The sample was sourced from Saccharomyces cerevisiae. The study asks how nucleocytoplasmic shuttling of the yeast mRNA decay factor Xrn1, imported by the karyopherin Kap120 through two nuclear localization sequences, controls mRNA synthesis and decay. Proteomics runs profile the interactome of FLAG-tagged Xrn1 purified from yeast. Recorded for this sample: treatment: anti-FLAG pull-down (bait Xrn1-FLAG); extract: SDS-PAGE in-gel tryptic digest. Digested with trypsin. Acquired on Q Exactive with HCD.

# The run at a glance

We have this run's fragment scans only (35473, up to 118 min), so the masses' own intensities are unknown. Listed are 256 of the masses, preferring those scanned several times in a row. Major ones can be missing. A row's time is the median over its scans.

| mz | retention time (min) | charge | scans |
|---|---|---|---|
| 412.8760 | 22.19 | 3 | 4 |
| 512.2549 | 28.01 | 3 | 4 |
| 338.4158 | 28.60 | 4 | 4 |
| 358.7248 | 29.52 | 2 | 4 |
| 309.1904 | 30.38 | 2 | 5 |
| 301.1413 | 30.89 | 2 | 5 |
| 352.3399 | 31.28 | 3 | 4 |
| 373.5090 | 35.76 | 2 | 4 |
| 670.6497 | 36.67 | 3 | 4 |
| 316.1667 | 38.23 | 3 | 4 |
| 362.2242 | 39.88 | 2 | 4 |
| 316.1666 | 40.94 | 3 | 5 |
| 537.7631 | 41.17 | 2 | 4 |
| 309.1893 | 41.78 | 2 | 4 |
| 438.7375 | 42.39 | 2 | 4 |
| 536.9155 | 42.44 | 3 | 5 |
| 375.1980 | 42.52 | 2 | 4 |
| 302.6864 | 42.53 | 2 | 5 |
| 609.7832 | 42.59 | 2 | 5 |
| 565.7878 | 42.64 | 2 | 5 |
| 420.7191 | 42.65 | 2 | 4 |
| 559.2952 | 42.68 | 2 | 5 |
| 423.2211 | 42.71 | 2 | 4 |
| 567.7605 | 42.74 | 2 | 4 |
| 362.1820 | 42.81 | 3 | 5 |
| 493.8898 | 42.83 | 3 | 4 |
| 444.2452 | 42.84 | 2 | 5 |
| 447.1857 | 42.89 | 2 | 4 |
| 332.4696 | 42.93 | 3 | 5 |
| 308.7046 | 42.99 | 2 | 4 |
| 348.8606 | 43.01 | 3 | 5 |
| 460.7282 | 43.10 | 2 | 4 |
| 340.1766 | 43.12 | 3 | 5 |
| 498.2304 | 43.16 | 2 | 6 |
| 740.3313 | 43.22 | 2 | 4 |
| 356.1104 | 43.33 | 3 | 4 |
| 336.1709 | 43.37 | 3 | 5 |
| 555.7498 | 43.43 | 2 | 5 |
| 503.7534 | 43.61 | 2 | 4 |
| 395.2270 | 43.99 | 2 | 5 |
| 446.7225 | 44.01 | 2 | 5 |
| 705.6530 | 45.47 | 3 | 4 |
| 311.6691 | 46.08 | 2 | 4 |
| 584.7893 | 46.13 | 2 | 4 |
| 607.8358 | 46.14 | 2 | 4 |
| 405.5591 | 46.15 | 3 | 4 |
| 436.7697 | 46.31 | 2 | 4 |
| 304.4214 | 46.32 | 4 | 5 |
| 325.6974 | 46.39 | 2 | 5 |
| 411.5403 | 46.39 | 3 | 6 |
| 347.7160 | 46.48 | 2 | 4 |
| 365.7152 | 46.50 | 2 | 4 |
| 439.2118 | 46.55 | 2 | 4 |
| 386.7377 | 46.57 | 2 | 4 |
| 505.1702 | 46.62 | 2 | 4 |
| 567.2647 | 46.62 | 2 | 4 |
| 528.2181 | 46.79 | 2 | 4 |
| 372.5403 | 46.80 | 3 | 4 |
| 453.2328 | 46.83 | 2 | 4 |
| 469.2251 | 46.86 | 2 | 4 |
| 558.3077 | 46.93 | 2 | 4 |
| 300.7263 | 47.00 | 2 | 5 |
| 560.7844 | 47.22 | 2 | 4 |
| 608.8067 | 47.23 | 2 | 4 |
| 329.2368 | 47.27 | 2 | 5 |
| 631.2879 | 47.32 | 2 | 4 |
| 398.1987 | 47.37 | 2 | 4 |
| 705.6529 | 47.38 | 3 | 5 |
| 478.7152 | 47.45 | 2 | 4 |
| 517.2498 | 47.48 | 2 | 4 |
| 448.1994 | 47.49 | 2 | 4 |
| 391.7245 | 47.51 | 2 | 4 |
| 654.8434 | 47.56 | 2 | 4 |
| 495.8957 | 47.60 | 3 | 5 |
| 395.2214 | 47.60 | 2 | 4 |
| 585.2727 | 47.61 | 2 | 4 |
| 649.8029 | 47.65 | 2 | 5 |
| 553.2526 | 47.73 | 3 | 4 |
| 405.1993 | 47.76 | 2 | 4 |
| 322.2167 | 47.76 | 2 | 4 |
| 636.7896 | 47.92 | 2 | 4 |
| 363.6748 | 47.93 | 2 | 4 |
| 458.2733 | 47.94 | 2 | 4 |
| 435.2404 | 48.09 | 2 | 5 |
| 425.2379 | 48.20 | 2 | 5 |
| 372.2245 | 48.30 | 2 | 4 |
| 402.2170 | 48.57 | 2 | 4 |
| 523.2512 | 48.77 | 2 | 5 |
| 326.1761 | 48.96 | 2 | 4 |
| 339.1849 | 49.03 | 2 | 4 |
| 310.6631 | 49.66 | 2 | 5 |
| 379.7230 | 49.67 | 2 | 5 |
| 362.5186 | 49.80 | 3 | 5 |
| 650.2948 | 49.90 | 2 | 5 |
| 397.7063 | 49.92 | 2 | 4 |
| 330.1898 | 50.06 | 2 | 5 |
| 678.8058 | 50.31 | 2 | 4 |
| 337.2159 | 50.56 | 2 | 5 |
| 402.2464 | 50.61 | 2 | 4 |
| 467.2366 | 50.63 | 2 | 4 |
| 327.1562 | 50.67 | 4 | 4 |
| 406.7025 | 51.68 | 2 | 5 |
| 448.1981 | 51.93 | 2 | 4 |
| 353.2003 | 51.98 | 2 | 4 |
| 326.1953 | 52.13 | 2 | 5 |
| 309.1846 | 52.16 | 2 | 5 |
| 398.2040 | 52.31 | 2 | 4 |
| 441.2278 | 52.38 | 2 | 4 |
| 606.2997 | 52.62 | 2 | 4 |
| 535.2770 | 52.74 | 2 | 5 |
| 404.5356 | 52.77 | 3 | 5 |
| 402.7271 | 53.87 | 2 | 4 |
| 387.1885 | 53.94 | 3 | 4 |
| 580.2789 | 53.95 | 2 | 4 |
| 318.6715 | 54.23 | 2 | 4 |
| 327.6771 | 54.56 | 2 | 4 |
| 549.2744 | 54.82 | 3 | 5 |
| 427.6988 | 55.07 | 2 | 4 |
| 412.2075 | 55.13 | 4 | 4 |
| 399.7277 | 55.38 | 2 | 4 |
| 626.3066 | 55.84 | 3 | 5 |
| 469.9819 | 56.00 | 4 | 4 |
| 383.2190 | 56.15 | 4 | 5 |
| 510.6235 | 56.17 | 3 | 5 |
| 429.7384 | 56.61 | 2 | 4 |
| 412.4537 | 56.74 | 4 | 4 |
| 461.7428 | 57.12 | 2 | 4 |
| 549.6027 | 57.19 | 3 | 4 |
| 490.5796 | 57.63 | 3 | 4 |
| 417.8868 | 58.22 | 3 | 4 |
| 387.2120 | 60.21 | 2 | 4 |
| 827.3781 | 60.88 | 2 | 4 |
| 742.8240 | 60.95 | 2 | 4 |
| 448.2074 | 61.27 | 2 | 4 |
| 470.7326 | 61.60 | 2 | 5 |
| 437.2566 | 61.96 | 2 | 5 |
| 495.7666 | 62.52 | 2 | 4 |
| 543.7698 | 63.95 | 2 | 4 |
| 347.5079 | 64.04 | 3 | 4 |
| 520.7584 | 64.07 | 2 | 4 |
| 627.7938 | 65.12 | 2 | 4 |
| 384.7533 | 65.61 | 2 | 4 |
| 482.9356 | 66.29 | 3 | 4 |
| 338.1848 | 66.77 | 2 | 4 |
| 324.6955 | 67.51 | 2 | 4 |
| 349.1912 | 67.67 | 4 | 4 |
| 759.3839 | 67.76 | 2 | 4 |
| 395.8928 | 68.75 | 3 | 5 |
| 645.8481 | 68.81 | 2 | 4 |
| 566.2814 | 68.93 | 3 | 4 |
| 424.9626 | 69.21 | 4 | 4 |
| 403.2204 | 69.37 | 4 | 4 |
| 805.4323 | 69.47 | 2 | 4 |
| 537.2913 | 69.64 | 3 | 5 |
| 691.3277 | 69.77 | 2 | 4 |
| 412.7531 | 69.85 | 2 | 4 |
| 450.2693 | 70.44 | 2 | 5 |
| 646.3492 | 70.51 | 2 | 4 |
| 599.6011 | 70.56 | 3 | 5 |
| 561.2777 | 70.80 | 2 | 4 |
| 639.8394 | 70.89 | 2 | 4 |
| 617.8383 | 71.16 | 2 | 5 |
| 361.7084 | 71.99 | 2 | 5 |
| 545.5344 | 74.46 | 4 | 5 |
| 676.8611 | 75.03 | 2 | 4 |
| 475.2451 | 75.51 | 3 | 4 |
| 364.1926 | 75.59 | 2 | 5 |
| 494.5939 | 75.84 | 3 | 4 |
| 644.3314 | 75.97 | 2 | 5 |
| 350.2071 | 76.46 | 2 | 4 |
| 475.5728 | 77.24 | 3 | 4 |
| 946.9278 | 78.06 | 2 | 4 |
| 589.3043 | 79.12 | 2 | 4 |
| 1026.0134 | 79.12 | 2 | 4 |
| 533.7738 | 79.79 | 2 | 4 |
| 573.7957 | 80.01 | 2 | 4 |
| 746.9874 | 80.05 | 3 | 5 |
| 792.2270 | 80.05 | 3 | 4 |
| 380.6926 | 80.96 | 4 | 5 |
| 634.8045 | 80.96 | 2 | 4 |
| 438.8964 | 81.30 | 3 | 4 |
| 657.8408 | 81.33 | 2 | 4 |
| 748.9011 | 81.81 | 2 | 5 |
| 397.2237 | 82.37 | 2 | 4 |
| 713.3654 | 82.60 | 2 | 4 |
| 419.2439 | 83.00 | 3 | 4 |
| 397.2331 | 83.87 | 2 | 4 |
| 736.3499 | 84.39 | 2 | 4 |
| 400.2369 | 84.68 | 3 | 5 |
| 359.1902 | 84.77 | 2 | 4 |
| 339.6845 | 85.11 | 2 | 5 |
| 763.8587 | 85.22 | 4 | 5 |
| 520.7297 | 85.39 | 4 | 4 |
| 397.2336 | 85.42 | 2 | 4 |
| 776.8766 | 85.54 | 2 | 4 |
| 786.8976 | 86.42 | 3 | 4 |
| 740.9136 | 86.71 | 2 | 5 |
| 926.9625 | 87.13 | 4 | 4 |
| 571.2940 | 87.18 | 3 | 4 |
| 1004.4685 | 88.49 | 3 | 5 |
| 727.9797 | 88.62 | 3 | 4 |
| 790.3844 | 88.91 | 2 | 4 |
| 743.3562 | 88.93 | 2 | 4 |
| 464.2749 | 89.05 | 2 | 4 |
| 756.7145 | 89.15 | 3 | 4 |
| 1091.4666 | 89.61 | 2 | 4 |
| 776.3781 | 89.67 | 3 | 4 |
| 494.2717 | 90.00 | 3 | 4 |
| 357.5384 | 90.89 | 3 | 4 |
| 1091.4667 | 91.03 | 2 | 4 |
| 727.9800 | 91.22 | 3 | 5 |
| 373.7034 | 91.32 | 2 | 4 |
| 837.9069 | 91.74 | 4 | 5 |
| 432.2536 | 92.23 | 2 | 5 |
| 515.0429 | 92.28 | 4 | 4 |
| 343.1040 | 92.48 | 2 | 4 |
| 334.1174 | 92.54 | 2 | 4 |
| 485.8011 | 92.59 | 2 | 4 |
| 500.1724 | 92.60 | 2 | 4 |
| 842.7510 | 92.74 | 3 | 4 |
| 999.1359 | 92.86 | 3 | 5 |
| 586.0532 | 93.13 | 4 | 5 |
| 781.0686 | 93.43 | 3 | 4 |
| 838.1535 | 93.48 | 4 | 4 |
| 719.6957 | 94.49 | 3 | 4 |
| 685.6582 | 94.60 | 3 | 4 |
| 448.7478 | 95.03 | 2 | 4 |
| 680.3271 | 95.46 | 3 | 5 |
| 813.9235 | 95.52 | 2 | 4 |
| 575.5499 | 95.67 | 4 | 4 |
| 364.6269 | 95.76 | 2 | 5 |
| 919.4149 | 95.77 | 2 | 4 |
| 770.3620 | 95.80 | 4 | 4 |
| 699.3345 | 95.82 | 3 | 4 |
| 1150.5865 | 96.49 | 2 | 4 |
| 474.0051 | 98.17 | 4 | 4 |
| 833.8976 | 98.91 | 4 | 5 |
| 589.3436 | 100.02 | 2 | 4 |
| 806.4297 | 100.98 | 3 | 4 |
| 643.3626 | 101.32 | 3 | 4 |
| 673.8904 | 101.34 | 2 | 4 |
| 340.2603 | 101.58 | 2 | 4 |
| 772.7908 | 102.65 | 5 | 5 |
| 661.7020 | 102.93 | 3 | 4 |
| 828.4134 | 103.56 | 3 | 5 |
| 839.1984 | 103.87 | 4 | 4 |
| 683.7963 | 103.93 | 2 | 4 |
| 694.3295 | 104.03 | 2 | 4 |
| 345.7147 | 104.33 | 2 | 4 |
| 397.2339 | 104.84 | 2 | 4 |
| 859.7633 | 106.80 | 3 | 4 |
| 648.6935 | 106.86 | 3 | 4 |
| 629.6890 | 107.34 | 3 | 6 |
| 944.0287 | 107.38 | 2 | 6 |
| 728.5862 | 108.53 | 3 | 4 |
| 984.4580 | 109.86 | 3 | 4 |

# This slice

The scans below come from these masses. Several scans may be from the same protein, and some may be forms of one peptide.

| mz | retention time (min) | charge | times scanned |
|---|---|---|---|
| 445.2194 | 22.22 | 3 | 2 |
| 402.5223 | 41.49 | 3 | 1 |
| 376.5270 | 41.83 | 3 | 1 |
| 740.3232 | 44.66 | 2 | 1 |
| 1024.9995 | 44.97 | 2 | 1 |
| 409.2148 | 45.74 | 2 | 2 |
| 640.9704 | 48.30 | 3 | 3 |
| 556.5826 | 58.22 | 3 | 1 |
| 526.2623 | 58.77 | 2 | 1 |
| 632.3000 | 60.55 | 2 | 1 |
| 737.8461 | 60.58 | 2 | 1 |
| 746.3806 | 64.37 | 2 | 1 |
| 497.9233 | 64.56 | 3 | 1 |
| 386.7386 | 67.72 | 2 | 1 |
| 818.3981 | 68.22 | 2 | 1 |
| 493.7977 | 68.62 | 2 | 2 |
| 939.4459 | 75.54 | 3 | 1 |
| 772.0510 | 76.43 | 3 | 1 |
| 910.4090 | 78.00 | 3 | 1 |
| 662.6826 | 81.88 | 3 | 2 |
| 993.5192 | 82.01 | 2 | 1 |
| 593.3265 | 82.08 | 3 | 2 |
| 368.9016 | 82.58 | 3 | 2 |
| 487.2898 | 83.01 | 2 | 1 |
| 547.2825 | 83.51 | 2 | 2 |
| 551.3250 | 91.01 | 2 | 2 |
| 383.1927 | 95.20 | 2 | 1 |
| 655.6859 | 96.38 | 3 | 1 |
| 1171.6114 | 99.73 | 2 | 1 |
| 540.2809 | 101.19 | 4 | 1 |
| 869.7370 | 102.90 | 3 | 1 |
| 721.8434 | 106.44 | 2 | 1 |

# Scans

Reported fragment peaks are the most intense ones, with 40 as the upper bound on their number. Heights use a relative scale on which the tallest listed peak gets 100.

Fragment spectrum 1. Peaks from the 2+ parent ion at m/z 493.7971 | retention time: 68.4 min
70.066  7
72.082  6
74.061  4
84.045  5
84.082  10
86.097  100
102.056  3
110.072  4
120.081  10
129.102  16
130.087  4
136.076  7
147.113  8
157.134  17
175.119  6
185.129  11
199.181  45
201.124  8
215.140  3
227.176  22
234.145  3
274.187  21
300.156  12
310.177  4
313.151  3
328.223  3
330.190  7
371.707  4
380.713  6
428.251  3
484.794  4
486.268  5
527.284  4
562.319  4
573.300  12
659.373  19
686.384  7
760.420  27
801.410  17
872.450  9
Proposed sequence: LITPSQISK
Assignment confidence: very strong
Not ruled out: none in contention
Peak assignments: [(147.113, "y1"), (234.145, "y2"), (562.319, "y5"), (659.373, "y6"), (330.190, "y6++"), (760.420, "y7"), (380.713, "y7++"), (227.176, "b2"), (328.223, "b3"), (129.102, "y1-H2O"), (130.087, "y1-NH3"), (371.707, "y7-H2O++"), (428.251, "y8-H2O++"), (199.181, "a2"), (484.794, "parent-H2O++"), (201.124, "IS internal"), (215.140, "IT internal"), (313.151, "PSQ internal"), (70.066, "P immonium"), (74.061, "T immonium"), (84.045, "Q-NH3 immonium"), (84.082, "K-NH3 immonium"), (86.097, "L/I immonium")]
Another precursor seems to contribute: IADISPDVR, charge 2, m/z 493.27; its peaks: y1 175.119, b2 185.129, y2 274.187, b3 300.156, y4 486.268, y5 573.300, y6 686.384, y7 801.410, y8 872.450

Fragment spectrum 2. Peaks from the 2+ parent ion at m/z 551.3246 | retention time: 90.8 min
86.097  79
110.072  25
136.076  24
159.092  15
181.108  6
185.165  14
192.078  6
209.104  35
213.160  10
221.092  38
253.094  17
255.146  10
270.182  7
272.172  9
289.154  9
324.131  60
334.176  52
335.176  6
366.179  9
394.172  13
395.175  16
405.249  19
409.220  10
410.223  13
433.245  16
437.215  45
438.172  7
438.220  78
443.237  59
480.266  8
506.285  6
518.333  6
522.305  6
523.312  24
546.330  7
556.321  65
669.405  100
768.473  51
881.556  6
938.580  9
Proposed sequence: YGLVILGNPR
Assignment confidence: very strong
Not ruled out: none in contention
Peak assignments: [(272.172, "y2"), (443.237, "y4"), (556.321, "y5"), (669.405, "y6"), (768.473, "y7"), (881.556, "y8"), (938.580, "y9"), (221.092, "b2"), (334.176, "b3"), (433.245, "b4"), (546.330, "b5"), (255.146, "y2-NH3"), (405.249, "a4"), (518.333, "a5"), (185.165, "LV-CO internal"), (213.160, "LV internal"), (270.182, "GLV internal"), (86.097, "L/I immonium"), (136.076, "Y immonium")]

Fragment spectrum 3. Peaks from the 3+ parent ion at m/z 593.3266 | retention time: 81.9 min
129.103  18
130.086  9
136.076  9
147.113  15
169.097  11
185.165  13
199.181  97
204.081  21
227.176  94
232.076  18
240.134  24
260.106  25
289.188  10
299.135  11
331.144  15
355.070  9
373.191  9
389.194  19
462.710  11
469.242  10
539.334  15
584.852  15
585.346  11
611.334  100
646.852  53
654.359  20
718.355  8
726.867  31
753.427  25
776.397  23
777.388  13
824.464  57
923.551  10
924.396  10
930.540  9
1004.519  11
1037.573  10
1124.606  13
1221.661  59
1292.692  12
Proposed sequence: ILVC(+57.02)APSNVAVDHLAAK
Assignment confidence: very strong
Not ruled out: none in contention
Peak assignments: [(147.113, "y1"), (289.188, "y3"), (539.334, "y5"), (753.427, "y7"), (824.464, "y8"), (1037.573, "y10"), (1221.661, "y12"), (611.334, "y12++"), (1292.692, "y13"), (646.852, "y13++"), (726.867, "y14++"), (776.397, "y15++"), (227.176, "b2"), (654.359, "b6"), (1124.606, "b11"), (129.103, "y1-H2O"), (130.086, "y1-NH3"), (718.355, "y14-NH3++"), (199.181, "a2"), (169.097, "AP internal"), (204.081, "C(+57.02)A-CO internal"), (232.076, "C(+57.02)A internal"), (260.106, "VC(+57.02) internal"), (299.135, "PSN internal"), (331.144, "VC(+57.02)A internal"), (373.191, "LVC(+57.02) internal"), (469.242, "PSNVA internal")]

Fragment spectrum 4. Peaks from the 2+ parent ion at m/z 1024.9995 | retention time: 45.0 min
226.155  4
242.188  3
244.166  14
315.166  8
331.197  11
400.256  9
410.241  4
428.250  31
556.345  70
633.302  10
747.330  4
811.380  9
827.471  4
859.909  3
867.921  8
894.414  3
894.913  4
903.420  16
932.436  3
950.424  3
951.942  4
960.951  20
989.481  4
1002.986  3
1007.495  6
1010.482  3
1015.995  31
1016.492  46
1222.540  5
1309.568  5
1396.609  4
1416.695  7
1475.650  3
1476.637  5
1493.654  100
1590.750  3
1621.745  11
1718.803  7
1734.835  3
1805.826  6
Proposed sequence: KGEIKPSSGTNSTEC(+71.04)QSPK
Assignment confidence: strong
Not ruled out: none in contention
Peak assignments: [(244.166, "y2"), (331.197, "y3"), (633.302, "y5"), (950.424, "y8"), (1222.540, "y11"), (1309.568, "y12"), (1396.609, "y13"), (1493.654, "y14"), (747.330, "y14++"), (1621.745, "y15"), (811.380, "y15++"), (1734.835, "y16"), (867.921, "y16++"), (932.436, "y17++"), (960.951, "y18++"), (315.166, "b3"), (428.250, "b4"), (556.345, "b5"), (1416.695, "b14"), (1590.750, "b15"), (1718.803, "b16"), (859.909, "b16++"), (1805.826, "b17"), (903.420, "b17++"), (951.942, "b18++"), (226.155, "y2-H2O"), (1475.650, "y14-H2O"), (1476.637, "y14-NH3"), (410.241, "b4-H2O"), (894.414, "b17-H2O++"), (894.913, "b17-NH3++"), (400.256, "a4"), (1015.995, "parent-H2O++"), (1016.492, "parent-NH3++"), (242.188, "IK internal")]

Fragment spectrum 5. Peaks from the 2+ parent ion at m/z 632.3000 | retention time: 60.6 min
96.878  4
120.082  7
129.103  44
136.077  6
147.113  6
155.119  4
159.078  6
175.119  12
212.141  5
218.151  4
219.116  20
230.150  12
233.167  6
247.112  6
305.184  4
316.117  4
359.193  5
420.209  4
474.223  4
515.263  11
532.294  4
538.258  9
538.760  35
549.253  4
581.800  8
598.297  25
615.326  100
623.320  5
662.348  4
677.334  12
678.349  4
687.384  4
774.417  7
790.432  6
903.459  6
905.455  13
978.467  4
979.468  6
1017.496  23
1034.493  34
Proposed sequence: M(+15.99)VNESDNIVAR
Assignment confidence: strong
Not ruled out: none in contention
Peak assignments: [(175.119, "y1"), (687.384, "y6"), (774.417, "y7"), (903.459, "y8"), (1017.496, "y9"), (247.112, "b2"), (219.116, "a2")]

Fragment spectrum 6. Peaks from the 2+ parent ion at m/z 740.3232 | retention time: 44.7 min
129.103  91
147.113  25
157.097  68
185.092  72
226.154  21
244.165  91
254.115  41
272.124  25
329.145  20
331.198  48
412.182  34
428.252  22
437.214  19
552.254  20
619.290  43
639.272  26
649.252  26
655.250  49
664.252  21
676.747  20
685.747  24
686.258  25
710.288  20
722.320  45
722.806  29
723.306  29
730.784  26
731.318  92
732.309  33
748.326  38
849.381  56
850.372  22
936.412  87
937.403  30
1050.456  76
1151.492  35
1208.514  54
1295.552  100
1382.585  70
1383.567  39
Proposed sequence: PSSGTNSTEC(+57.02)QSPK
Assignment confidence: very strong
Not ruled out: none in contention
Peak assignments: [(147.113, "y1"), (244.165, "y2"), (331.198, "y3"), (619.290, "y5"), (748.326, "y6"), (849.381, "y7"), (936.412, "y8"), (1050.456, "y9"), (1151.492, "y10"), (1208.514, "y11"), (1295.552, "y12"), (1382.585, "y13"), (185.092, "b2"), (272.124, "b3"), (329.145, "b4"), (732.309, "b8"), (129.103, "y1-H2O"), (226.154, "y2-H2O"), (639.272, "y12-H2O++"), (254.115, "b3-H2O"), (412.182, "b5-H2O"), (157.097, "a2"), (731.318, "parent-H2O++")]

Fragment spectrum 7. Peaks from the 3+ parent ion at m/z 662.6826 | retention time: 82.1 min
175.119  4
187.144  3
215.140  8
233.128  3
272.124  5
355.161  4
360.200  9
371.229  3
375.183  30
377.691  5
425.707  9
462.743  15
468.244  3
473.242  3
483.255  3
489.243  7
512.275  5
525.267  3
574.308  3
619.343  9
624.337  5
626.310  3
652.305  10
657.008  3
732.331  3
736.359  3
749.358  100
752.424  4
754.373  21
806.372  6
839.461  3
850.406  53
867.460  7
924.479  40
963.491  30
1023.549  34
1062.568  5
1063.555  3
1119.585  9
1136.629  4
Proposed sequence: DGVKPEQIGVITPYEGQR
Assignment confidence: very strong
Not ruled out: none in contention
Peak assignments: [(175.119, "y1"), (360.200, "y3"), (489.243, "y4"), (652.305, "y5"), (749.358, "y6"), (375.183, "y6++"), (850.406, "y7"), (425.707, "y7++"), (963.491, "y8"), (1062.568, "y9"), (1119.585, "y10"), (624.337, "y17+++"), (272.124, "b3"), (626.310, "b6"), (754.373, "b7"), (377.691, "b7++"), (867.460, "b8"), (924.479, "b9"), (462.743, "b9++"), (1023.549, "b10"), (512.275, "b10++"), (1136.629, "b11"), (619.343, "b12++"), (732.331, "y6-NH3"), (473.242, "y8-H2O++"), (736.359, "b7-H2O"), (839.461, "a8"), (657.008, "parent-NH3+++"), (187.144, "IT-CO internal"), (215.140, "IT internal"), (355.161, "PEQ internal"), (371.229, "GVIT internal"), (468.244, "PEQI internal"), (483.255, "KPEQ internal"), (525.267, "PEQIG internal")]

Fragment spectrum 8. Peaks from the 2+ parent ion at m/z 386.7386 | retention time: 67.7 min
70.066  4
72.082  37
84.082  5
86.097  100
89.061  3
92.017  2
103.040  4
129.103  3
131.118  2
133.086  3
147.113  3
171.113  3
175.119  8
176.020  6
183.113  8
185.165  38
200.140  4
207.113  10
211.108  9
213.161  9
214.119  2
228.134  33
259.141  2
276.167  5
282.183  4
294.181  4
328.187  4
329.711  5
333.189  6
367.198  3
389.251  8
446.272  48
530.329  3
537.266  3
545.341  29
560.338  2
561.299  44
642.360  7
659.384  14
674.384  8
Proposed sequence: LNVGLTR
Assignment confidence: very strong
Not ruled out: none in contention
Peak assignments: [(175.119, "y1"), (276.167, "y2"), (389.251, "y3"), (446.272, "y4"), (545.341, "y5"), (659.384, "y6"), (228.134, "b2"), (259.141, "y2-NH3"), (642.360, "y6-NH3"), (211.108, "b2-NH3"), (367.198, "b4-NH3"), (200.140, "a2"), (171.113, "GL internal"), (214.119, "NV internal"), (72.082, "V immonium"), (86.097, "L/I immonium")]

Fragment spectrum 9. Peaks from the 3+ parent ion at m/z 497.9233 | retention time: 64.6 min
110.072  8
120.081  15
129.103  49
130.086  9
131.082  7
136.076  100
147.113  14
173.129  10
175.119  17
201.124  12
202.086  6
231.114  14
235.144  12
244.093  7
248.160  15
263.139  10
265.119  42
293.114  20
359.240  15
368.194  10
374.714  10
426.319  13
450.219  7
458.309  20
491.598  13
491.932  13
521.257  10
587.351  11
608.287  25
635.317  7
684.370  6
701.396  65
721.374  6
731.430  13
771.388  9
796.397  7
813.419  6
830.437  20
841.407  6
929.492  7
Proposed sequence: LKDEVGELSASDTK
Assignment confidence: strong
Not ruled out: none in contention
Peak assignments: [(147.113, "y1"), (248.160, "y2"), (450.219, "y4"), (521.257, "y5"), (608.287, "y6"), (721.374, "y7"), (771.388, "b7"), (129.103, "y1-H2O"), (130.086, "y1-NH3")]
Another precursor seems to contribute: YENEVALR, charge 2, m/z 497.25; its peaks: y1 175.119, b2 293.114, y3 359.240, y4 458.309, y5 587.351, y6 701.396, y7 830.437

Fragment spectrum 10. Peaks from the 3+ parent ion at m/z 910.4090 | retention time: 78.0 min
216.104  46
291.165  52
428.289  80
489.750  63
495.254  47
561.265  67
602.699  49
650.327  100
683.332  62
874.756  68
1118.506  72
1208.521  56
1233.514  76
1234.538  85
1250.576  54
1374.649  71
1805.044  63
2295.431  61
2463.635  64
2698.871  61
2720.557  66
Proposed sequence: NGVHIETGPDTESSADSSNFSTGFSGK as its M+1 isotope
Assignment confidence: strong
Not ruled out: none in contention
Peak assignments: [(291.165, "y3"), (495.254, "y5"), (683.332, "y7"), (1118.506, "y11"), (1233.514, "y12"), (650.327, "b6"), (561.265, "b11++"), (1250.576, "b12")]

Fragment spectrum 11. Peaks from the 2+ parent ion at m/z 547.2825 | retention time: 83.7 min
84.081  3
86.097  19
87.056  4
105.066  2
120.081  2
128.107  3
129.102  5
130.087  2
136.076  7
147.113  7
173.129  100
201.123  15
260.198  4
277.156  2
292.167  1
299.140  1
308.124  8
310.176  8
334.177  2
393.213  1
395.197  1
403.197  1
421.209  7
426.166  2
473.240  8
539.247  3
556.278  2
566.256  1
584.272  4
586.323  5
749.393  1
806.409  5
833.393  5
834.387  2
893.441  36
Proposed sequence: SISGYLYYK
Assignment confidence: very strong
Not ruled out: none in contention
Peak assignments: [(147.113, "y1"), (310.176, "y2"), (473.240, "y3"), (586.323, "y4"), (749.393, "y5"), (806.409, "y6"), (893.441, "y7"), (201.123, "b2"), (129.102, "y1-H2O"), (130.087, "y1-NH3"), (292.167, "y2-H2O"), (395.197, "y6-NH3++"), (173.129, "a2"), (277.156, "YL internal"), (308.124, "SGY internal"), (334.177, "GYL internal"), (421.209, "ISGY internal"), (84.081, "K-NH3 immonium"), (86.097, "L/I immonium"), (136.076, "Y immonium")]

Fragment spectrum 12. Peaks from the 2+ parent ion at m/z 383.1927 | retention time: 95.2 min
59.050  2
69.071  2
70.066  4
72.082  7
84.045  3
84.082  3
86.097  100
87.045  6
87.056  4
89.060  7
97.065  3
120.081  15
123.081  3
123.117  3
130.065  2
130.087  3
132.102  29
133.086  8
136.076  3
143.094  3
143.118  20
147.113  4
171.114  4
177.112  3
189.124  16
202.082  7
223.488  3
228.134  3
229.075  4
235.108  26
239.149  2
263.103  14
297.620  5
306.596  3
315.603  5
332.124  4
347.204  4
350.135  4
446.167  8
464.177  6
Proposed sequence: DFSNLGI
Assignment confidence: very strong
Not ruled out: none in contention
Peak assignments: [(132.102, "y1"), (189.124, "y2"), (263.103, "b2"), (350.135, "b3"), (464.177, "b4"), (171.114, "y2-H2O"), (332.124, "b3-H2O"), (446.167, "b4-H2O"), (235.108, "a2"), (202.082, "SN internal"), (228.134, "NL internal"), (86.097, "L/I immonium"), (87.056, "N immonium"), (120.081, "F immonium")]

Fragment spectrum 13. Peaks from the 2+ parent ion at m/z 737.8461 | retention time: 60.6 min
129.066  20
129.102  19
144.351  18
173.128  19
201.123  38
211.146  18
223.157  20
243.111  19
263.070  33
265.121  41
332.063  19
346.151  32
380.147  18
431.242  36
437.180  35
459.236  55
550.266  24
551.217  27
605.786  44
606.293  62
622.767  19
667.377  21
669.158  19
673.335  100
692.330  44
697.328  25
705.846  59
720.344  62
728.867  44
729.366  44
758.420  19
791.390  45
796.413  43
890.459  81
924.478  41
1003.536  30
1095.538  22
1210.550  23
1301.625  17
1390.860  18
Proposed sequence: LPNKDVEQGNDM(+15.99)V
Assignment confidence: very strong
Not ruled out: none in contention
Peak assignments: [(265.121, "y2"), (380.147, "y3"), (551.217, "y5"), (211.146, "b2"), (667.377, "b6"), (796.413, "b7"), (924.478, "b8"), (1095.538, "b10"), (1210.550, "b11"), (605.786, "b11++"), (201.123, "y2-CH4SO"), (705.846, "parent-CH4SO++"), (606.293, "b11++ 13C")]

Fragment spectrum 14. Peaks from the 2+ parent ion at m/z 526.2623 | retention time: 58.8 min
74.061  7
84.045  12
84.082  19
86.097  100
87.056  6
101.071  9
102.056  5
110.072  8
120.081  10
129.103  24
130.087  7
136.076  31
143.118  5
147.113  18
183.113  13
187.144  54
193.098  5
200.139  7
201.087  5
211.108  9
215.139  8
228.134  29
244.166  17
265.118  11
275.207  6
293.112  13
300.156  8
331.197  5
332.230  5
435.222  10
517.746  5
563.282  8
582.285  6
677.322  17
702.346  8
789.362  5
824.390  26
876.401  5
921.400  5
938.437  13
Proposed sequence: LNFNQNSSK
Assignment confidence: very strong
Not ruled out: none in contention
Peak assignments: [(147.113, "y1"), (435.222, "y4"), (563.282, "y5"), (677.322, "y6"), (824.390, "y7"), (938.437, "y8"), (228.134, "b2"), (129.103, "y1-H2O"), (130.087, "y1-NH3"), (921.400, "y8-NH3"), (211.108, "b2-NH3"), (200.139, "a2"), (517.746, "parent-NH3++"), (84.045, "Q-NH3 immonium"), (84.082, "K-NH3 immonium"), (86.097, "L/I immonium"), (87.056, "N immonium"), (101.071, "Q immonium"), (120.081, "F immonium")]

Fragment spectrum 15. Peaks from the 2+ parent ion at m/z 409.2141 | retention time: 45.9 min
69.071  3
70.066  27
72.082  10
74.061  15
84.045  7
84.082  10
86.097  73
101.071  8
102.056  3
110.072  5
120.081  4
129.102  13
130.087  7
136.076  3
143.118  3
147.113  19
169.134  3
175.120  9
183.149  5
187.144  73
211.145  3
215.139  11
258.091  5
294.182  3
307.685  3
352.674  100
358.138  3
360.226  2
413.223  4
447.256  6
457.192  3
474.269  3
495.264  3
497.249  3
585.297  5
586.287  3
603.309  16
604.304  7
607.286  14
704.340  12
Proposed sequence: IPC(+57.02)AQTK
Assignment confidence: strong
Not ruled out: none in contention
Peak assignments: [(147.113, "y1"), (447.256, "y4"), (607.286, "y5"), (704.340, "y6"), (352.674, "y6++"), (211.145, "b2"), (129.102, "y1-H2O"), (130.087, "y1-NH3"), (183.149, "a2"), (258.091, "PC(+57.02) internal"), (70.066, "P immonium"), (74.061, "T immonium"), (84.045, "Q-NH3 immonium"), (84.082, "K-NH3 immonium"), (86.097, "L/I immonium"), (101.071, "Q immonium")]

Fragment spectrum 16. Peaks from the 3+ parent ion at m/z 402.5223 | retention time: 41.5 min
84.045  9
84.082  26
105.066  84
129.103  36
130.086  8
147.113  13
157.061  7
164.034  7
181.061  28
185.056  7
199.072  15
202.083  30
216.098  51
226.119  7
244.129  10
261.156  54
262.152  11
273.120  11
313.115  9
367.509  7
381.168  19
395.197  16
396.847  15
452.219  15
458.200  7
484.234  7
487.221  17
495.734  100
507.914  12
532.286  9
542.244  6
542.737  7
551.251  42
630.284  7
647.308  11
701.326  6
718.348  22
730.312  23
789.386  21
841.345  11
Proposed sequence: SQSNAADRDNK
Assignment confidence: very strong
Not ruled out: none in contention
Peak assignments: [(147.113, "y1"), (261.156, "y2"), (532.286, "y4"), (647.308, "y5"), (718.348, "y6"), (789.386, "y7"), (395.197, "y7++"), (452.219, "y8++"), (495.734, "y9++"), (216.098, "b2"), (129.103, "y1-H2O"), (130.086, "y1-NH3"), (244.129, "y2-NH3"), (630.284, "y5-NH3"), (701.326, "y6-NH3"), (487.221, "y9-NH3++"), (551.251, "y10-NH3++"), (199.072, "b2-NH3"), (396.847, "parent-NH3+++"), (202.083, "SN internal"), (273.120, "SNA internal"), (458.200, "ADRD internal"), (84.045, "Q-NH3 immonium"), (84.082, "K-NH3 immonium")]

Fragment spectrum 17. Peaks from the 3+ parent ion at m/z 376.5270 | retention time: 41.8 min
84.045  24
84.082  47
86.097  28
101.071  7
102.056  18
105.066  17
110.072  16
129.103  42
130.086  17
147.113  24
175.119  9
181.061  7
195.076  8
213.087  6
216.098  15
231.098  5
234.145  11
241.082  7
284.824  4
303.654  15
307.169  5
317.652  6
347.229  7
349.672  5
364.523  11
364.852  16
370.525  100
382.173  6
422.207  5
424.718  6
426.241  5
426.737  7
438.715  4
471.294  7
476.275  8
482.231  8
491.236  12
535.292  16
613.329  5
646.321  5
Proposed sequence: EEQKHELSK
Assignment confidence: very strong
Not ruled out: none in contention
Peak assignments: [(147.113, "y1"), (234.145, "y2"), (347.229, "y3"), (476.275, "y4"), (613.329, "y5"), (307.169, "y5++"), (491.236, "b8++"), (129.103, "y1-H2O"), (130.086, "y1-NH3"), (426.241, "y7-H2O++"), (426.737, "y7-NH3++"), (241.082, "b2-H2O"), (317.652, "b5-H2O++"), (382.173, "b6-H2O++"), (438.715, "b7-H2O++"), (482.231, "b8-H2O++"), (102.056, "a1"), (231.098, "a2"), (370.525, "parent-H2O+++"), (84.045, "E-H2O immonium"), (84.082, "K-NH3 immonium"), (86.097, "L/I immonium"), (101.071, "Q immonium"), (110.072, "H immonium")]

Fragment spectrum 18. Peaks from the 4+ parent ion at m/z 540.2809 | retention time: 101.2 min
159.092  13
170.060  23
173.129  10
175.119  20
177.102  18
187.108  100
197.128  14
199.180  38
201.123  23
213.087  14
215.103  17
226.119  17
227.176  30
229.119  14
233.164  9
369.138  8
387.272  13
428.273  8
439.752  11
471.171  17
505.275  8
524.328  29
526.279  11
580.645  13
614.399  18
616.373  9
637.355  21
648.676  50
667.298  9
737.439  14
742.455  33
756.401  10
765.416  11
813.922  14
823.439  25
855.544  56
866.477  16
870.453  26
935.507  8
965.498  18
Proposed sequence: DVGFLDNRDFIENVHLVR
Assignment confidence: very strong
Not ruled out: none in contention
Peak assignments: [(175.119, "y1"), (387.272, "y3"), (524.328, "y4"), (737.439, "y6"), (866.477, "y7"), (756.401, "y12++"), (813.922, "y13++"), (870.453, "y14++"), (580.645, "y14+++"), (648.676, "y16+++"), (215.103, "b2"), (187.108, "a2")]

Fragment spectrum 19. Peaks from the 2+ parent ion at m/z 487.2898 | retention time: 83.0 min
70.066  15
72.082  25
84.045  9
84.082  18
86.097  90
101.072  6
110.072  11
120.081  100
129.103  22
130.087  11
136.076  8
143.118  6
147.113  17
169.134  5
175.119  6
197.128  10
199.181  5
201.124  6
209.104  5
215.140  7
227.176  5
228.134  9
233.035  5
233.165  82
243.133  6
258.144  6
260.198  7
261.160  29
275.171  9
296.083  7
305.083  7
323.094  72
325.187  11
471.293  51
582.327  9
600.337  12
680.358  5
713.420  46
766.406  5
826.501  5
Proposed sequence: FLLEPVQK
Assignment confidence: very strong
Not ruled out: none in contention
Peak assignments: [(147.113, "y1"), (275.171, "y2"), (471.293, "y4"), (713.420, "y6"), (826.501, "y7"), (261.160, "b2"), (600.337, "b5"), (129.103, "y1-H2O"), (130.087, "y1-NH3"), (258.144, "y2-NH3"), (582.327, "b5-H2O"), (233.165, "a2"), (169.134, "PV-CO internal"), (197.128, "PV internal"), (199.181, "LL-CO internal"), (215.140, "LE-CO internal"), (227.176, "LL internal"), (228.134, "VQ internal"), (243.133, "LE internal"), (325.187, "PVQ internal"), (70.066, "P immonium"), (72.082, "V immonium"), (84.045, "E-H2O immonium"), (84.082, "K-NH3 immonium"), (86.097, "L/I immonium"), (101.072, "Q immonium"), (120.081, "F immonium")]

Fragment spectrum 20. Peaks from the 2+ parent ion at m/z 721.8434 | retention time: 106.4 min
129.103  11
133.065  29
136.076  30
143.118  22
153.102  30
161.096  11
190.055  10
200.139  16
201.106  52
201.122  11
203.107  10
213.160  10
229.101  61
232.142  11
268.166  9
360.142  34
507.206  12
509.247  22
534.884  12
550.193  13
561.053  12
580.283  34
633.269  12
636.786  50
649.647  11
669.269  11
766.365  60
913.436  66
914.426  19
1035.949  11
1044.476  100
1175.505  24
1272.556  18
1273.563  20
Proposed sequence: GIPMMFWANYGR
Assignment confidence: very strong
Not ruled out: none in contention
Peak assignments: [(232.142, "y2"), (509.247, "y4"), (580.283, "y5"), (766.365, "y6"), (913.436, "y7"), (1044.476, "y8"), (1175.505, "y9"), (1272.556, "y10"), (636.786, "y10++"), (268.166, "b3"), (153.102, "b2-H2O"), (143.118, "a2"), (201.106, "PM-CO internal"), (229.101, "PM internal"), (360.142, "PMM internal"), (507.206, "PMMF internal"), (136.076, "Y immonium"), (1273.563, "y10 13C")]

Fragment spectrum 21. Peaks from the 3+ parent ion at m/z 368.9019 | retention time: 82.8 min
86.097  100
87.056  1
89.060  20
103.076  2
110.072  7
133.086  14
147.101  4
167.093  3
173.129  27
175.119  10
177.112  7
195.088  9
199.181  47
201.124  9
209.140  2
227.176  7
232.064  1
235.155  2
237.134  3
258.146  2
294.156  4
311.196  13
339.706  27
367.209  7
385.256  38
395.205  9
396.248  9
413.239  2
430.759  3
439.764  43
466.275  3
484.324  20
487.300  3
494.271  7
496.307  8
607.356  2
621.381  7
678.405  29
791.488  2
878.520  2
Proposed sequence: LISLGHVPIR
Assignment confidence: very strong
Not ruled out: none in contention
Peak assignments: [(175.119, "y1"), (385.256, "y3"), (484.324, "y4"), (678.405, "y6"), (339.706, "y6++"), (791.488, "y7"), (396.248, "y7++"), (878.520, "y8"), (439.764, "y8++"), (496.307, "y9++"), (227.176, "b2"), (430.759, "y8-H2O++"), (487.300, "y9-H2O++"), (199.181, "a2"), (167.093, "GH-CO internal"), (173.129, "IS-CO internal"), (195.088, "GH internal"), (201.124, "IS internal"), (209.140, "HV-CO internal"), (237.134, "HV internal"), (258.146, "SLG internal"), (294.156, "GHV internal"), (395.205, "SLGH internal"), (86.097, "L/I immonium"), (110.072, "H immonium")]

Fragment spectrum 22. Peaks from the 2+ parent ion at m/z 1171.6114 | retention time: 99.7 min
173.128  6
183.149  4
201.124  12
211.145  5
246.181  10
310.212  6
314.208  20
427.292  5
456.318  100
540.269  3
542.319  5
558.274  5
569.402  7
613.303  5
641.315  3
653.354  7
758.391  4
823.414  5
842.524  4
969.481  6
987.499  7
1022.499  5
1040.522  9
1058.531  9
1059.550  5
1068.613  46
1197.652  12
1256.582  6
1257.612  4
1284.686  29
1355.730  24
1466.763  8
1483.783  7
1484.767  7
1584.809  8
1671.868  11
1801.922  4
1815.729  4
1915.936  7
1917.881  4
Proposed sequence: TVLIDESTQASEPEC(+57.02)LIPIVK
Assignment confidence: very strong
Not ruled out: none in contention
Peak assignments: [(246.181, "y2"), (456.318, "y4"), (569.402, "y5"), (842.524, "y7"), (1068.613, "y9"), (1197.652, "y10"), (1284.686, "y11"), (1355.730, "y12"), (1483.783, "y13"), (1671.868, "y15"), (1915.936, "y17"), (201.124, "b2"), (314.208, "b3"), (427.292, "b4"), (542.319, "b5"), (758.391, "b7"), (987.499, "b9"), (1058.531, "b10"), (1466.763, "y13-NH3"), (653.354, "b6-H2O"), (969.481, "b9-H2O"), (1040.522, "b10-H2O"), (173.128, "a2"), (183.149, "IP-CO internal"), (211.145, "IP internal"), (310.212, "PIV internal"), (613.303, "PEC(+57.02)LI internal")]

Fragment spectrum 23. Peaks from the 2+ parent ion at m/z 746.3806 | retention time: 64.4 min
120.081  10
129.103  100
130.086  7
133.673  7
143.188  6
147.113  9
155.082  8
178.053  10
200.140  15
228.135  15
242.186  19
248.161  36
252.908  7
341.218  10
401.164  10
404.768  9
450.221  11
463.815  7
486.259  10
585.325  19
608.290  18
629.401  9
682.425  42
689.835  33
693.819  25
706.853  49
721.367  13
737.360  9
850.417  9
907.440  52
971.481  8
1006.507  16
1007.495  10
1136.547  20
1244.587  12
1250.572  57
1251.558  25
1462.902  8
Same neutral mass as scan 9, in a different charge state and at about the same time. Recurring here: scan 9's y1, y2, y4, y6 and y7.
Proposed sequence: LKDEVGELSASDTK
Assignment confidence: very strong
Not ruled out: none in contention
Peak assignments: [(147.113, "y1"), (248.161, "y2"), (450.221, "y4"), (608.290, "y6"), (721.367, "y7"), (850.417, "y8"), (907.440, "y9"), (1006.507, "y10"), (1250.572, "y12"), (689.835, "y13++"), (242.186, "b2"), (486.259, "b4"), (585.325, "b5"), (129.103, "y1-H2O"), (130.086, "y1-NH3")]

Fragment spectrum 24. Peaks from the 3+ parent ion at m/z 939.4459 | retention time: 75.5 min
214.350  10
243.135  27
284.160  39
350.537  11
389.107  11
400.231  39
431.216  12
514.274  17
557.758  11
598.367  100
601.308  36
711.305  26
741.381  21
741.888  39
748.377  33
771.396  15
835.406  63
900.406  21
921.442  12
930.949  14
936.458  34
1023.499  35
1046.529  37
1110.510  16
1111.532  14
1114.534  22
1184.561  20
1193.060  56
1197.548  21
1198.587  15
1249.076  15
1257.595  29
Proposed sequence: TSLEGTTVQVKEETDSSSTSFSNPQR as its M+1 isotope
Assignment confidence: strong
Not ruled out: none in contention
Peak assignments: [(400.231, "y3"), (514.274, "y4"), (601.308, "y5"), (748.377, "y6"), (835.406, "y7"), (936.458, "y8"), (1023.499, "y9"), (1110.510, "y10"), (1197.548, "y11"), (900.406, "y16++"), (1193.060, "y22++"), (1257.595, "y23++"), (431.216, "b4"), (1184.561, "y22-NH3++"), (1249.076, "y23-NH3++"), (284.160, "b3-H2O"), (771.396, "b8-H2O"), (243.135, "LE internal")]

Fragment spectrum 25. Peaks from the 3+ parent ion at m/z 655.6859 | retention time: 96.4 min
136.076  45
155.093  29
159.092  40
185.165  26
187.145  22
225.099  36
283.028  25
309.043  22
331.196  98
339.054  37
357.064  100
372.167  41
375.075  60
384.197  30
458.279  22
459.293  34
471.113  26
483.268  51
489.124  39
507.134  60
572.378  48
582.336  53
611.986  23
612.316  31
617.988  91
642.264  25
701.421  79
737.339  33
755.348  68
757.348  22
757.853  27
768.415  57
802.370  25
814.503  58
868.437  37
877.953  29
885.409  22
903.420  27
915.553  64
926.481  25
Proposed sequence: LPNSFQDTFTLELKPSK
Assignment confidence: very strong
Not ruled out: none in contention
Peak assignments: [(331.196, "y3"), (459.293, "y4"), (572.378, "y5"), (701.421, "y6"), (814.503, "y7"), (915.553, "y8"), (458.279, "y8++"), (582.336, "y10++"), (877.953, "y15++"), (926.481, "y16++"), (617.988, "y16+++"), (802.370, "b7"), (903.420, "b8"), (768.415, "y13-H2O++"), (885.409, "b8-H2O")]

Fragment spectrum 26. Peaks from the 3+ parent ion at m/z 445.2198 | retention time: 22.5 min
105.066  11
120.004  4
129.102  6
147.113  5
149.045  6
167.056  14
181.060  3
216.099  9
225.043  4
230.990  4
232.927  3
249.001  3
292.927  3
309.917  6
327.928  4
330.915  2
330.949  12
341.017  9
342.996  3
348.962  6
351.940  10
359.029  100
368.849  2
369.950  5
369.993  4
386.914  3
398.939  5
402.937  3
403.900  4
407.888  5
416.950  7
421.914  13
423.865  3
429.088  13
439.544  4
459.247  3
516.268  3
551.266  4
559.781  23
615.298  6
Against scan 16, the neutral mass is about 128.09 Da heavier. Recurring here: that scan's b2 and y1. Moved by the same mass, divided by the ion's charge: scan 16's y7++ to 459.247 (y8++ here), y8++ to 516.268 (y9++ here), y9++ to 559.781 (y10++ here).
Proposed sequence: SQSNAADRDNKK
Assignment confidence: strong
Not ruled out: none in contention
Peak assignments: [(147.113, "y1"), (459.247, "y8++"), (516.268, "y9++"), (559.781, "y10++"), (216.099, "b2"), (129.102, "y1-H2O"), (551.266, "y10-NH3++"), (615.298, "y11-NH3++"), (439.544, "parent-NH3+++")]

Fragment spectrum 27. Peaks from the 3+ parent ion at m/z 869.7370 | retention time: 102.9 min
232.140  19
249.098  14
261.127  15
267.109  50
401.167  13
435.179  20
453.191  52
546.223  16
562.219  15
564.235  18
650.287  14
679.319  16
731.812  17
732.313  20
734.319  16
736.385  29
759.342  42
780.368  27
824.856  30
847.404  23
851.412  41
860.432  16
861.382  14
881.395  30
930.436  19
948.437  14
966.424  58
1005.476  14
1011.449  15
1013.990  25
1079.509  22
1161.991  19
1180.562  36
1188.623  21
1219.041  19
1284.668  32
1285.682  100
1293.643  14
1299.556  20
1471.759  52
Proposed sequence: VAIGDEM(+15.99)ILWYSGMQHPDWEGR as its M+1 isotope
Assignment confidence: strong
Not ruled out: none in contention
Peak assignments: [(232.140, "y2"), (759.342, "y6"), (1299.556, "y11"), (650.287, "y11++"), (731.812, "y12++"), (824.856, "y13++"), (881.395, "y14++"), (1011.449, "y16++"), (1161.991, "y19++"), (732.313, "b7")]

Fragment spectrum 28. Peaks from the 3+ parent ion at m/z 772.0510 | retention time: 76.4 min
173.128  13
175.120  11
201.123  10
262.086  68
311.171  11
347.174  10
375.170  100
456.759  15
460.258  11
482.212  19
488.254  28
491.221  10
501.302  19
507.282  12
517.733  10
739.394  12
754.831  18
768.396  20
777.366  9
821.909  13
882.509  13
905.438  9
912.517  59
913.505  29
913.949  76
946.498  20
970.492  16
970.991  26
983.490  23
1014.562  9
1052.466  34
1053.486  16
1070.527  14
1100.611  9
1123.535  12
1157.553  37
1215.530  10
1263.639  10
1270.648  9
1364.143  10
Proposed sequence: M(+15.99)NLLPSTPSSISSAGSPNTAHTK
Assignment confidence: strong
Not ruled out: none in contention
Peak assignments: [(768.396, "y7"), (983.490, "y10"), (1070.527, "y11"), (1157.553, "y12"), (1270.648, "y13"), (821.909, "y17++"), (913.949, "y19++"), (970.492, "y20++"), (262.086, "b2"), (375.170, "b3"), (488.254, "b4"), (905.438, "y19-NH3++"), (311.171, "b3-CH4SO"), (347.174, "a3"), (460.258, "a4"), (173.128, "SI-CO internal"), (201.123, "SI internal"), (970.991, "y20++ 13C")]

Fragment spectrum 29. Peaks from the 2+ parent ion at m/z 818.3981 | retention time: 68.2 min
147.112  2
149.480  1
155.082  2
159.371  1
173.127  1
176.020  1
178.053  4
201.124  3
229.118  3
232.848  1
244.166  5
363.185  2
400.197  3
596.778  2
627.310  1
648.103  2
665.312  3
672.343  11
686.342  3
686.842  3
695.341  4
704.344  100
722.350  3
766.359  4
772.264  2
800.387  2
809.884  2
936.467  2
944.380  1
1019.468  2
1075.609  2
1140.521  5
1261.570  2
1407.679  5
Proposed sequence: VEPGLGM(+15.99)GITSSQSEK
Assignment confidence: very strong
Not ruled out: none in contention
Peak assignments: [(147.112, "y1"), (363.185, "y3"), (665.312, "y6"), (766.359, "y7"), (936.467, "y9"), (1140.521, "y11"), (627.310, "y12++"), (1407.679, "y14"), (704.344, "y14++"), (229.118, "b2"), (672.343, "y14-CH4SO++"), (695.341, "y14-H2O++"), (201.124, "a2"), (809.884, "parent-NH3++"), (155.082, "PG internal")]

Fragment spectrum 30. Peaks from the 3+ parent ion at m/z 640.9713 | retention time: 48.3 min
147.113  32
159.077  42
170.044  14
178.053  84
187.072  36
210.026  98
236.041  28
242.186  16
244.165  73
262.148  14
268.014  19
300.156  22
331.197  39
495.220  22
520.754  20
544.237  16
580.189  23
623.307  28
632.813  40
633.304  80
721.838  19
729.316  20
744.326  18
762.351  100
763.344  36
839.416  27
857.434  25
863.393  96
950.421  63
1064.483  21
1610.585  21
Compared with scan 4, the neutral mass is about 128.09 Da lighter. Recurring here: that scan's y2, y3, y5 and y8. Shifted by that mass: that scan's b3 to 187.072 (b2 here), b4 to 300.156 (b3 here).
Proposed sequence: GEIKPSSGTNSTEC(+71.04)QSPK
Assignment confidence: moderate
Not ruled out: none in contention
Peak assignments: [(147.113, "y1"), (244.165, "y2"), (331.197, "y3"), (633.304, "y5"), (762.351, "y6"), (863.393, "y7"), (950.421, "y8"), (1064.483, "y9"), (187.072, "b2"), (300.156, "b3"), (857.434, "b9"), (744.326, "y6-H2O"), (839.416, "b9-H2O"), (520.754, "b11-H2O++"), (159.077, "a2"), (242.186, "IK internal"), (544.237, "PSSGTN internal")]

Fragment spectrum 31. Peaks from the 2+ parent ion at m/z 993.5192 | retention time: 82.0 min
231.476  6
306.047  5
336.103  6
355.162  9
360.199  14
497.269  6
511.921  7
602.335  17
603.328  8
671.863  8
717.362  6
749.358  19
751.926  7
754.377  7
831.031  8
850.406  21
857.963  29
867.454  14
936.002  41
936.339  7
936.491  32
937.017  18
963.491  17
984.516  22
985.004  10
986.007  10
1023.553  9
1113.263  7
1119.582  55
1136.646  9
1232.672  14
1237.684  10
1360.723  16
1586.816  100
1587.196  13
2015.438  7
Same neutral mass as scan 7, in a different charge state and at about the same time. Recurring here: scan 7's b8, b10, b11, y3, y6, y7, y8 and y10.
Proposed sequence: DGVKPEQIGVITPYEGQR
Assignment confidence: very strong
Not ruled out: none in contention
Peak assignments: [(360.199, "y3"), (749.358, "y6"), (850.406, "y7"), (963.491, "y8"), (1119.582, "y10"), (1232.672, "y11"), (1360.723, "y12"), (1586.816, "y14"), (857.963, "y15++"), (936.002, "y17++"), (497.269, "b5"), (754.377, "b7"), (867.454, "b8"), (1023.553, "b10"), (1136.646, "b11"), (1237.684, "b12"), (671.863, "y12-H2O++"), (984.516, "parent-H2O++"), (985.004, "parent-NH3++"), (355.162, "PEQ internal")]

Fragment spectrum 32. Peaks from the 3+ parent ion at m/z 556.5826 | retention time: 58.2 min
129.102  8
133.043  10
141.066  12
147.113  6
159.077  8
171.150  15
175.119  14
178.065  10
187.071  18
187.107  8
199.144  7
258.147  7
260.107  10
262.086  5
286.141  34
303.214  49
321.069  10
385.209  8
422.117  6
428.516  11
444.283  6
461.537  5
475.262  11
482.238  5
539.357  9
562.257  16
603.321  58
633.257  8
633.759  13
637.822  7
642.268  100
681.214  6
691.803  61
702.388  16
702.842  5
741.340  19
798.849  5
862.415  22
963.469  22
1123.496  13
Proposed sequence: ADVVC(+57.02)C(+57.02)TC(+57.02)VGAGDKR
Assignment confidence: very strong
Not ruled out: none in contention
Peak assignments: [(175.119, "y1"), (303.214, "y2"), (475.262, "y4"), (603.321, "y6"), (702.388, "y7"), (862.415, "y8"), (963.469, "y9"), (482.238, "y9++"), (1123.496, "y10"), (562.257, "y10++"), (642.268, "y11++"), (691.803, "y12++"), (461.537, "y12+++"), (741.340, "y13++"), (798.849, "y14++"), (187.071, "b2"), (286.141, "b3"), (385.209, "b4"), (633.257, "y11-H2O++"), (633.759, "y11-NH3++"), (159.077, "a2"), (258.147, "a3"), (171.150, "VV-CO internal"), (199.144, "VV internal"), (260.107, "VC(+57.02) internal"), (262.086, "C(+57.02)T internal"), (321.069, "C(+57.02)C(+57.02) internal"), (422.117, "C(+57.02)C(+57.02)T internal"), (133.043, "C(cam) immonium")]

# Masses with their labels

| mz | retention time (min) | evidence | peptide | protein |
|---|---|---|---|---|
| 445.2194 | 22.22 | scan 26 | SQSNAADRDNKK | XRN1 |
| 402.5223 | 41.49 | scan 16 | SQSNAADRDNK | XRN1 |
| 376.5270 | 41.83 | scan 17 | EEQKHELSK | NAM7 |
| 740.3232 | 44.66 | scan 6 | PSSGTNSTEC(+57.02)QSPK | XRN1 |
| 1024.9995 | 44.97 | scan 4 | KGEIKPSSGTNSTEC(+71.04)QSPK | XRN1 |
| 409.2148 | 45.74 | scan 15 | IPC(+57.02)AQTK | NAM7 |
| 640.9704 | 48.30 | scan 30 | GEIKPSSGTNSTEC(+71.04)QSPK (uncertain) | XRN1, if the peptide is right |
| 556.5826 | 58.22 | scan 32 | ADVVC(+57.02)C(+57.02)TC(+57.02)VGAGDKR | NAM7 |
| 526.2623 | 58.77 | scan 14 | LNFNQNSSK | SWI3 |
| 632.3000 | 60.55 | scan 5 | M(+15.99)VNESDNIVAR | PDR1 |
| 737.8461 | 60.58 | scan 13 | LPNKDVEQGNDM(+15.99)V | AKR1 |
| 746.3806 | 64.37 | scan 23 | LKDEVGELSASDTK | NAM7 |
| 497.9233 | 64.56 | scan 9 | LKDEVGELSASDTK | NAM7 |
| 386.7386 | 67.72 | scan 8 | LNVGLTR | NAM7 |
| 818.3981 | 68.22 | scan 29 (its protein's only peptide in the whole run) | VEPGLGM(+15.99)GITSSQSEK | CDC3 (rests on one peptide) |
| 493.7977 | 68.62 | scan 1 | LITPSQISK | NAM7 |
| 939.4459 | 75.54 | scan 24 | TSLEGTTVQVKEETDSSSTSFSNPQR as its M+1 isotope | PDR1 |
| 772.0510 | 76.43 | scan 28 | M(+15.99)NLLPSTPSSISSAGSPNTAHTK | PDR1 |
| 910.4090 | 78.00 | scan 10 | NGVHIETGPDTESSADSSNFSTGFSGK as its M+1 isotope | PDR1 |
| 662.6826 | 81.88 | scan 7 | DGVKPEQIGVITPYEGQR | NAM7 |
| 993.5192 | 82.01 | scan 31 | DGVKPEQIGVITPYEGQR | NAM7 |
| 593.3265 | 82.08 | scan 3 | ILVC(+57.02)APSNVAVDHLAAK | NAM7 |
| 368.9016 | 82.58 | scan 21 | LISLGHVPIR | NAM7 |
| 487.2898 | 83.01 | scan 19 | FLLEPVQK | PDR1 |
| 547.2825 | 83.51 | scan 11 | SISGYLYYK | NAM7 |
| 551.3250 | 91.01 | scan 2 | YGLVILGNPR | NAM7 |
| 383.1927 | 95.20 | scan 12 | DFSNLGI | NAM7 |
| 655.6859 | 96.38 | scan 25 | LPNSFQDTFTLELKPSK | NAM7 |
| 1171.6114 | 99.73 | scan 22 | TVLIDESTQASEPEC(+57.02)LIPIVK | NAM7 |
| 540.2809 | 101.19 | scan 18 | DVGFLDNRDFIENVHLVR | PDR1 |
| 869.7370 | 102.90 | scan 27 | VAIGDEM(+15.99)ILWYSGMQHPDWEGR as its M+1 isotope | NAM7 |
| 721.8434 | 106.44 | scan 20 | GIPMMFWANYGR | NAM7 |

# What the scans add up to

- Scans 1, 2, 3, 7, 8, 9, 11, 12, 15, 17, 20, 21, 22, 23, 25, 27, 31 and 32: 16 peptides of ATP-dependent helicase NAM7 (NAM7, P30771). These scans cover residues 150-156, 192-200, 293-314, 320-336, 374-382, 455-471, 517-530, 547-561, 568-588, 624-633, 679-690, 719-736, 795-801, 804-813 and 956-971 of its 971 residues.
- Scans 4, 6, 16 and 26: 4 peptides of 5'-3' exoribonuclease 1 (XRN1, P22147). These scans cover residues 1494-1524 of its 1528 residues. Scan 30 may belong here too.
- Scans 5, 10, 18, 19, 24 and 28: 6 peptides of Transcription factor PDR1 (PDR1, P12383). These scans cover residues 8-34, 89-114, 337-359, 562-579, 694-704 and 866-873 of its 1068 residues.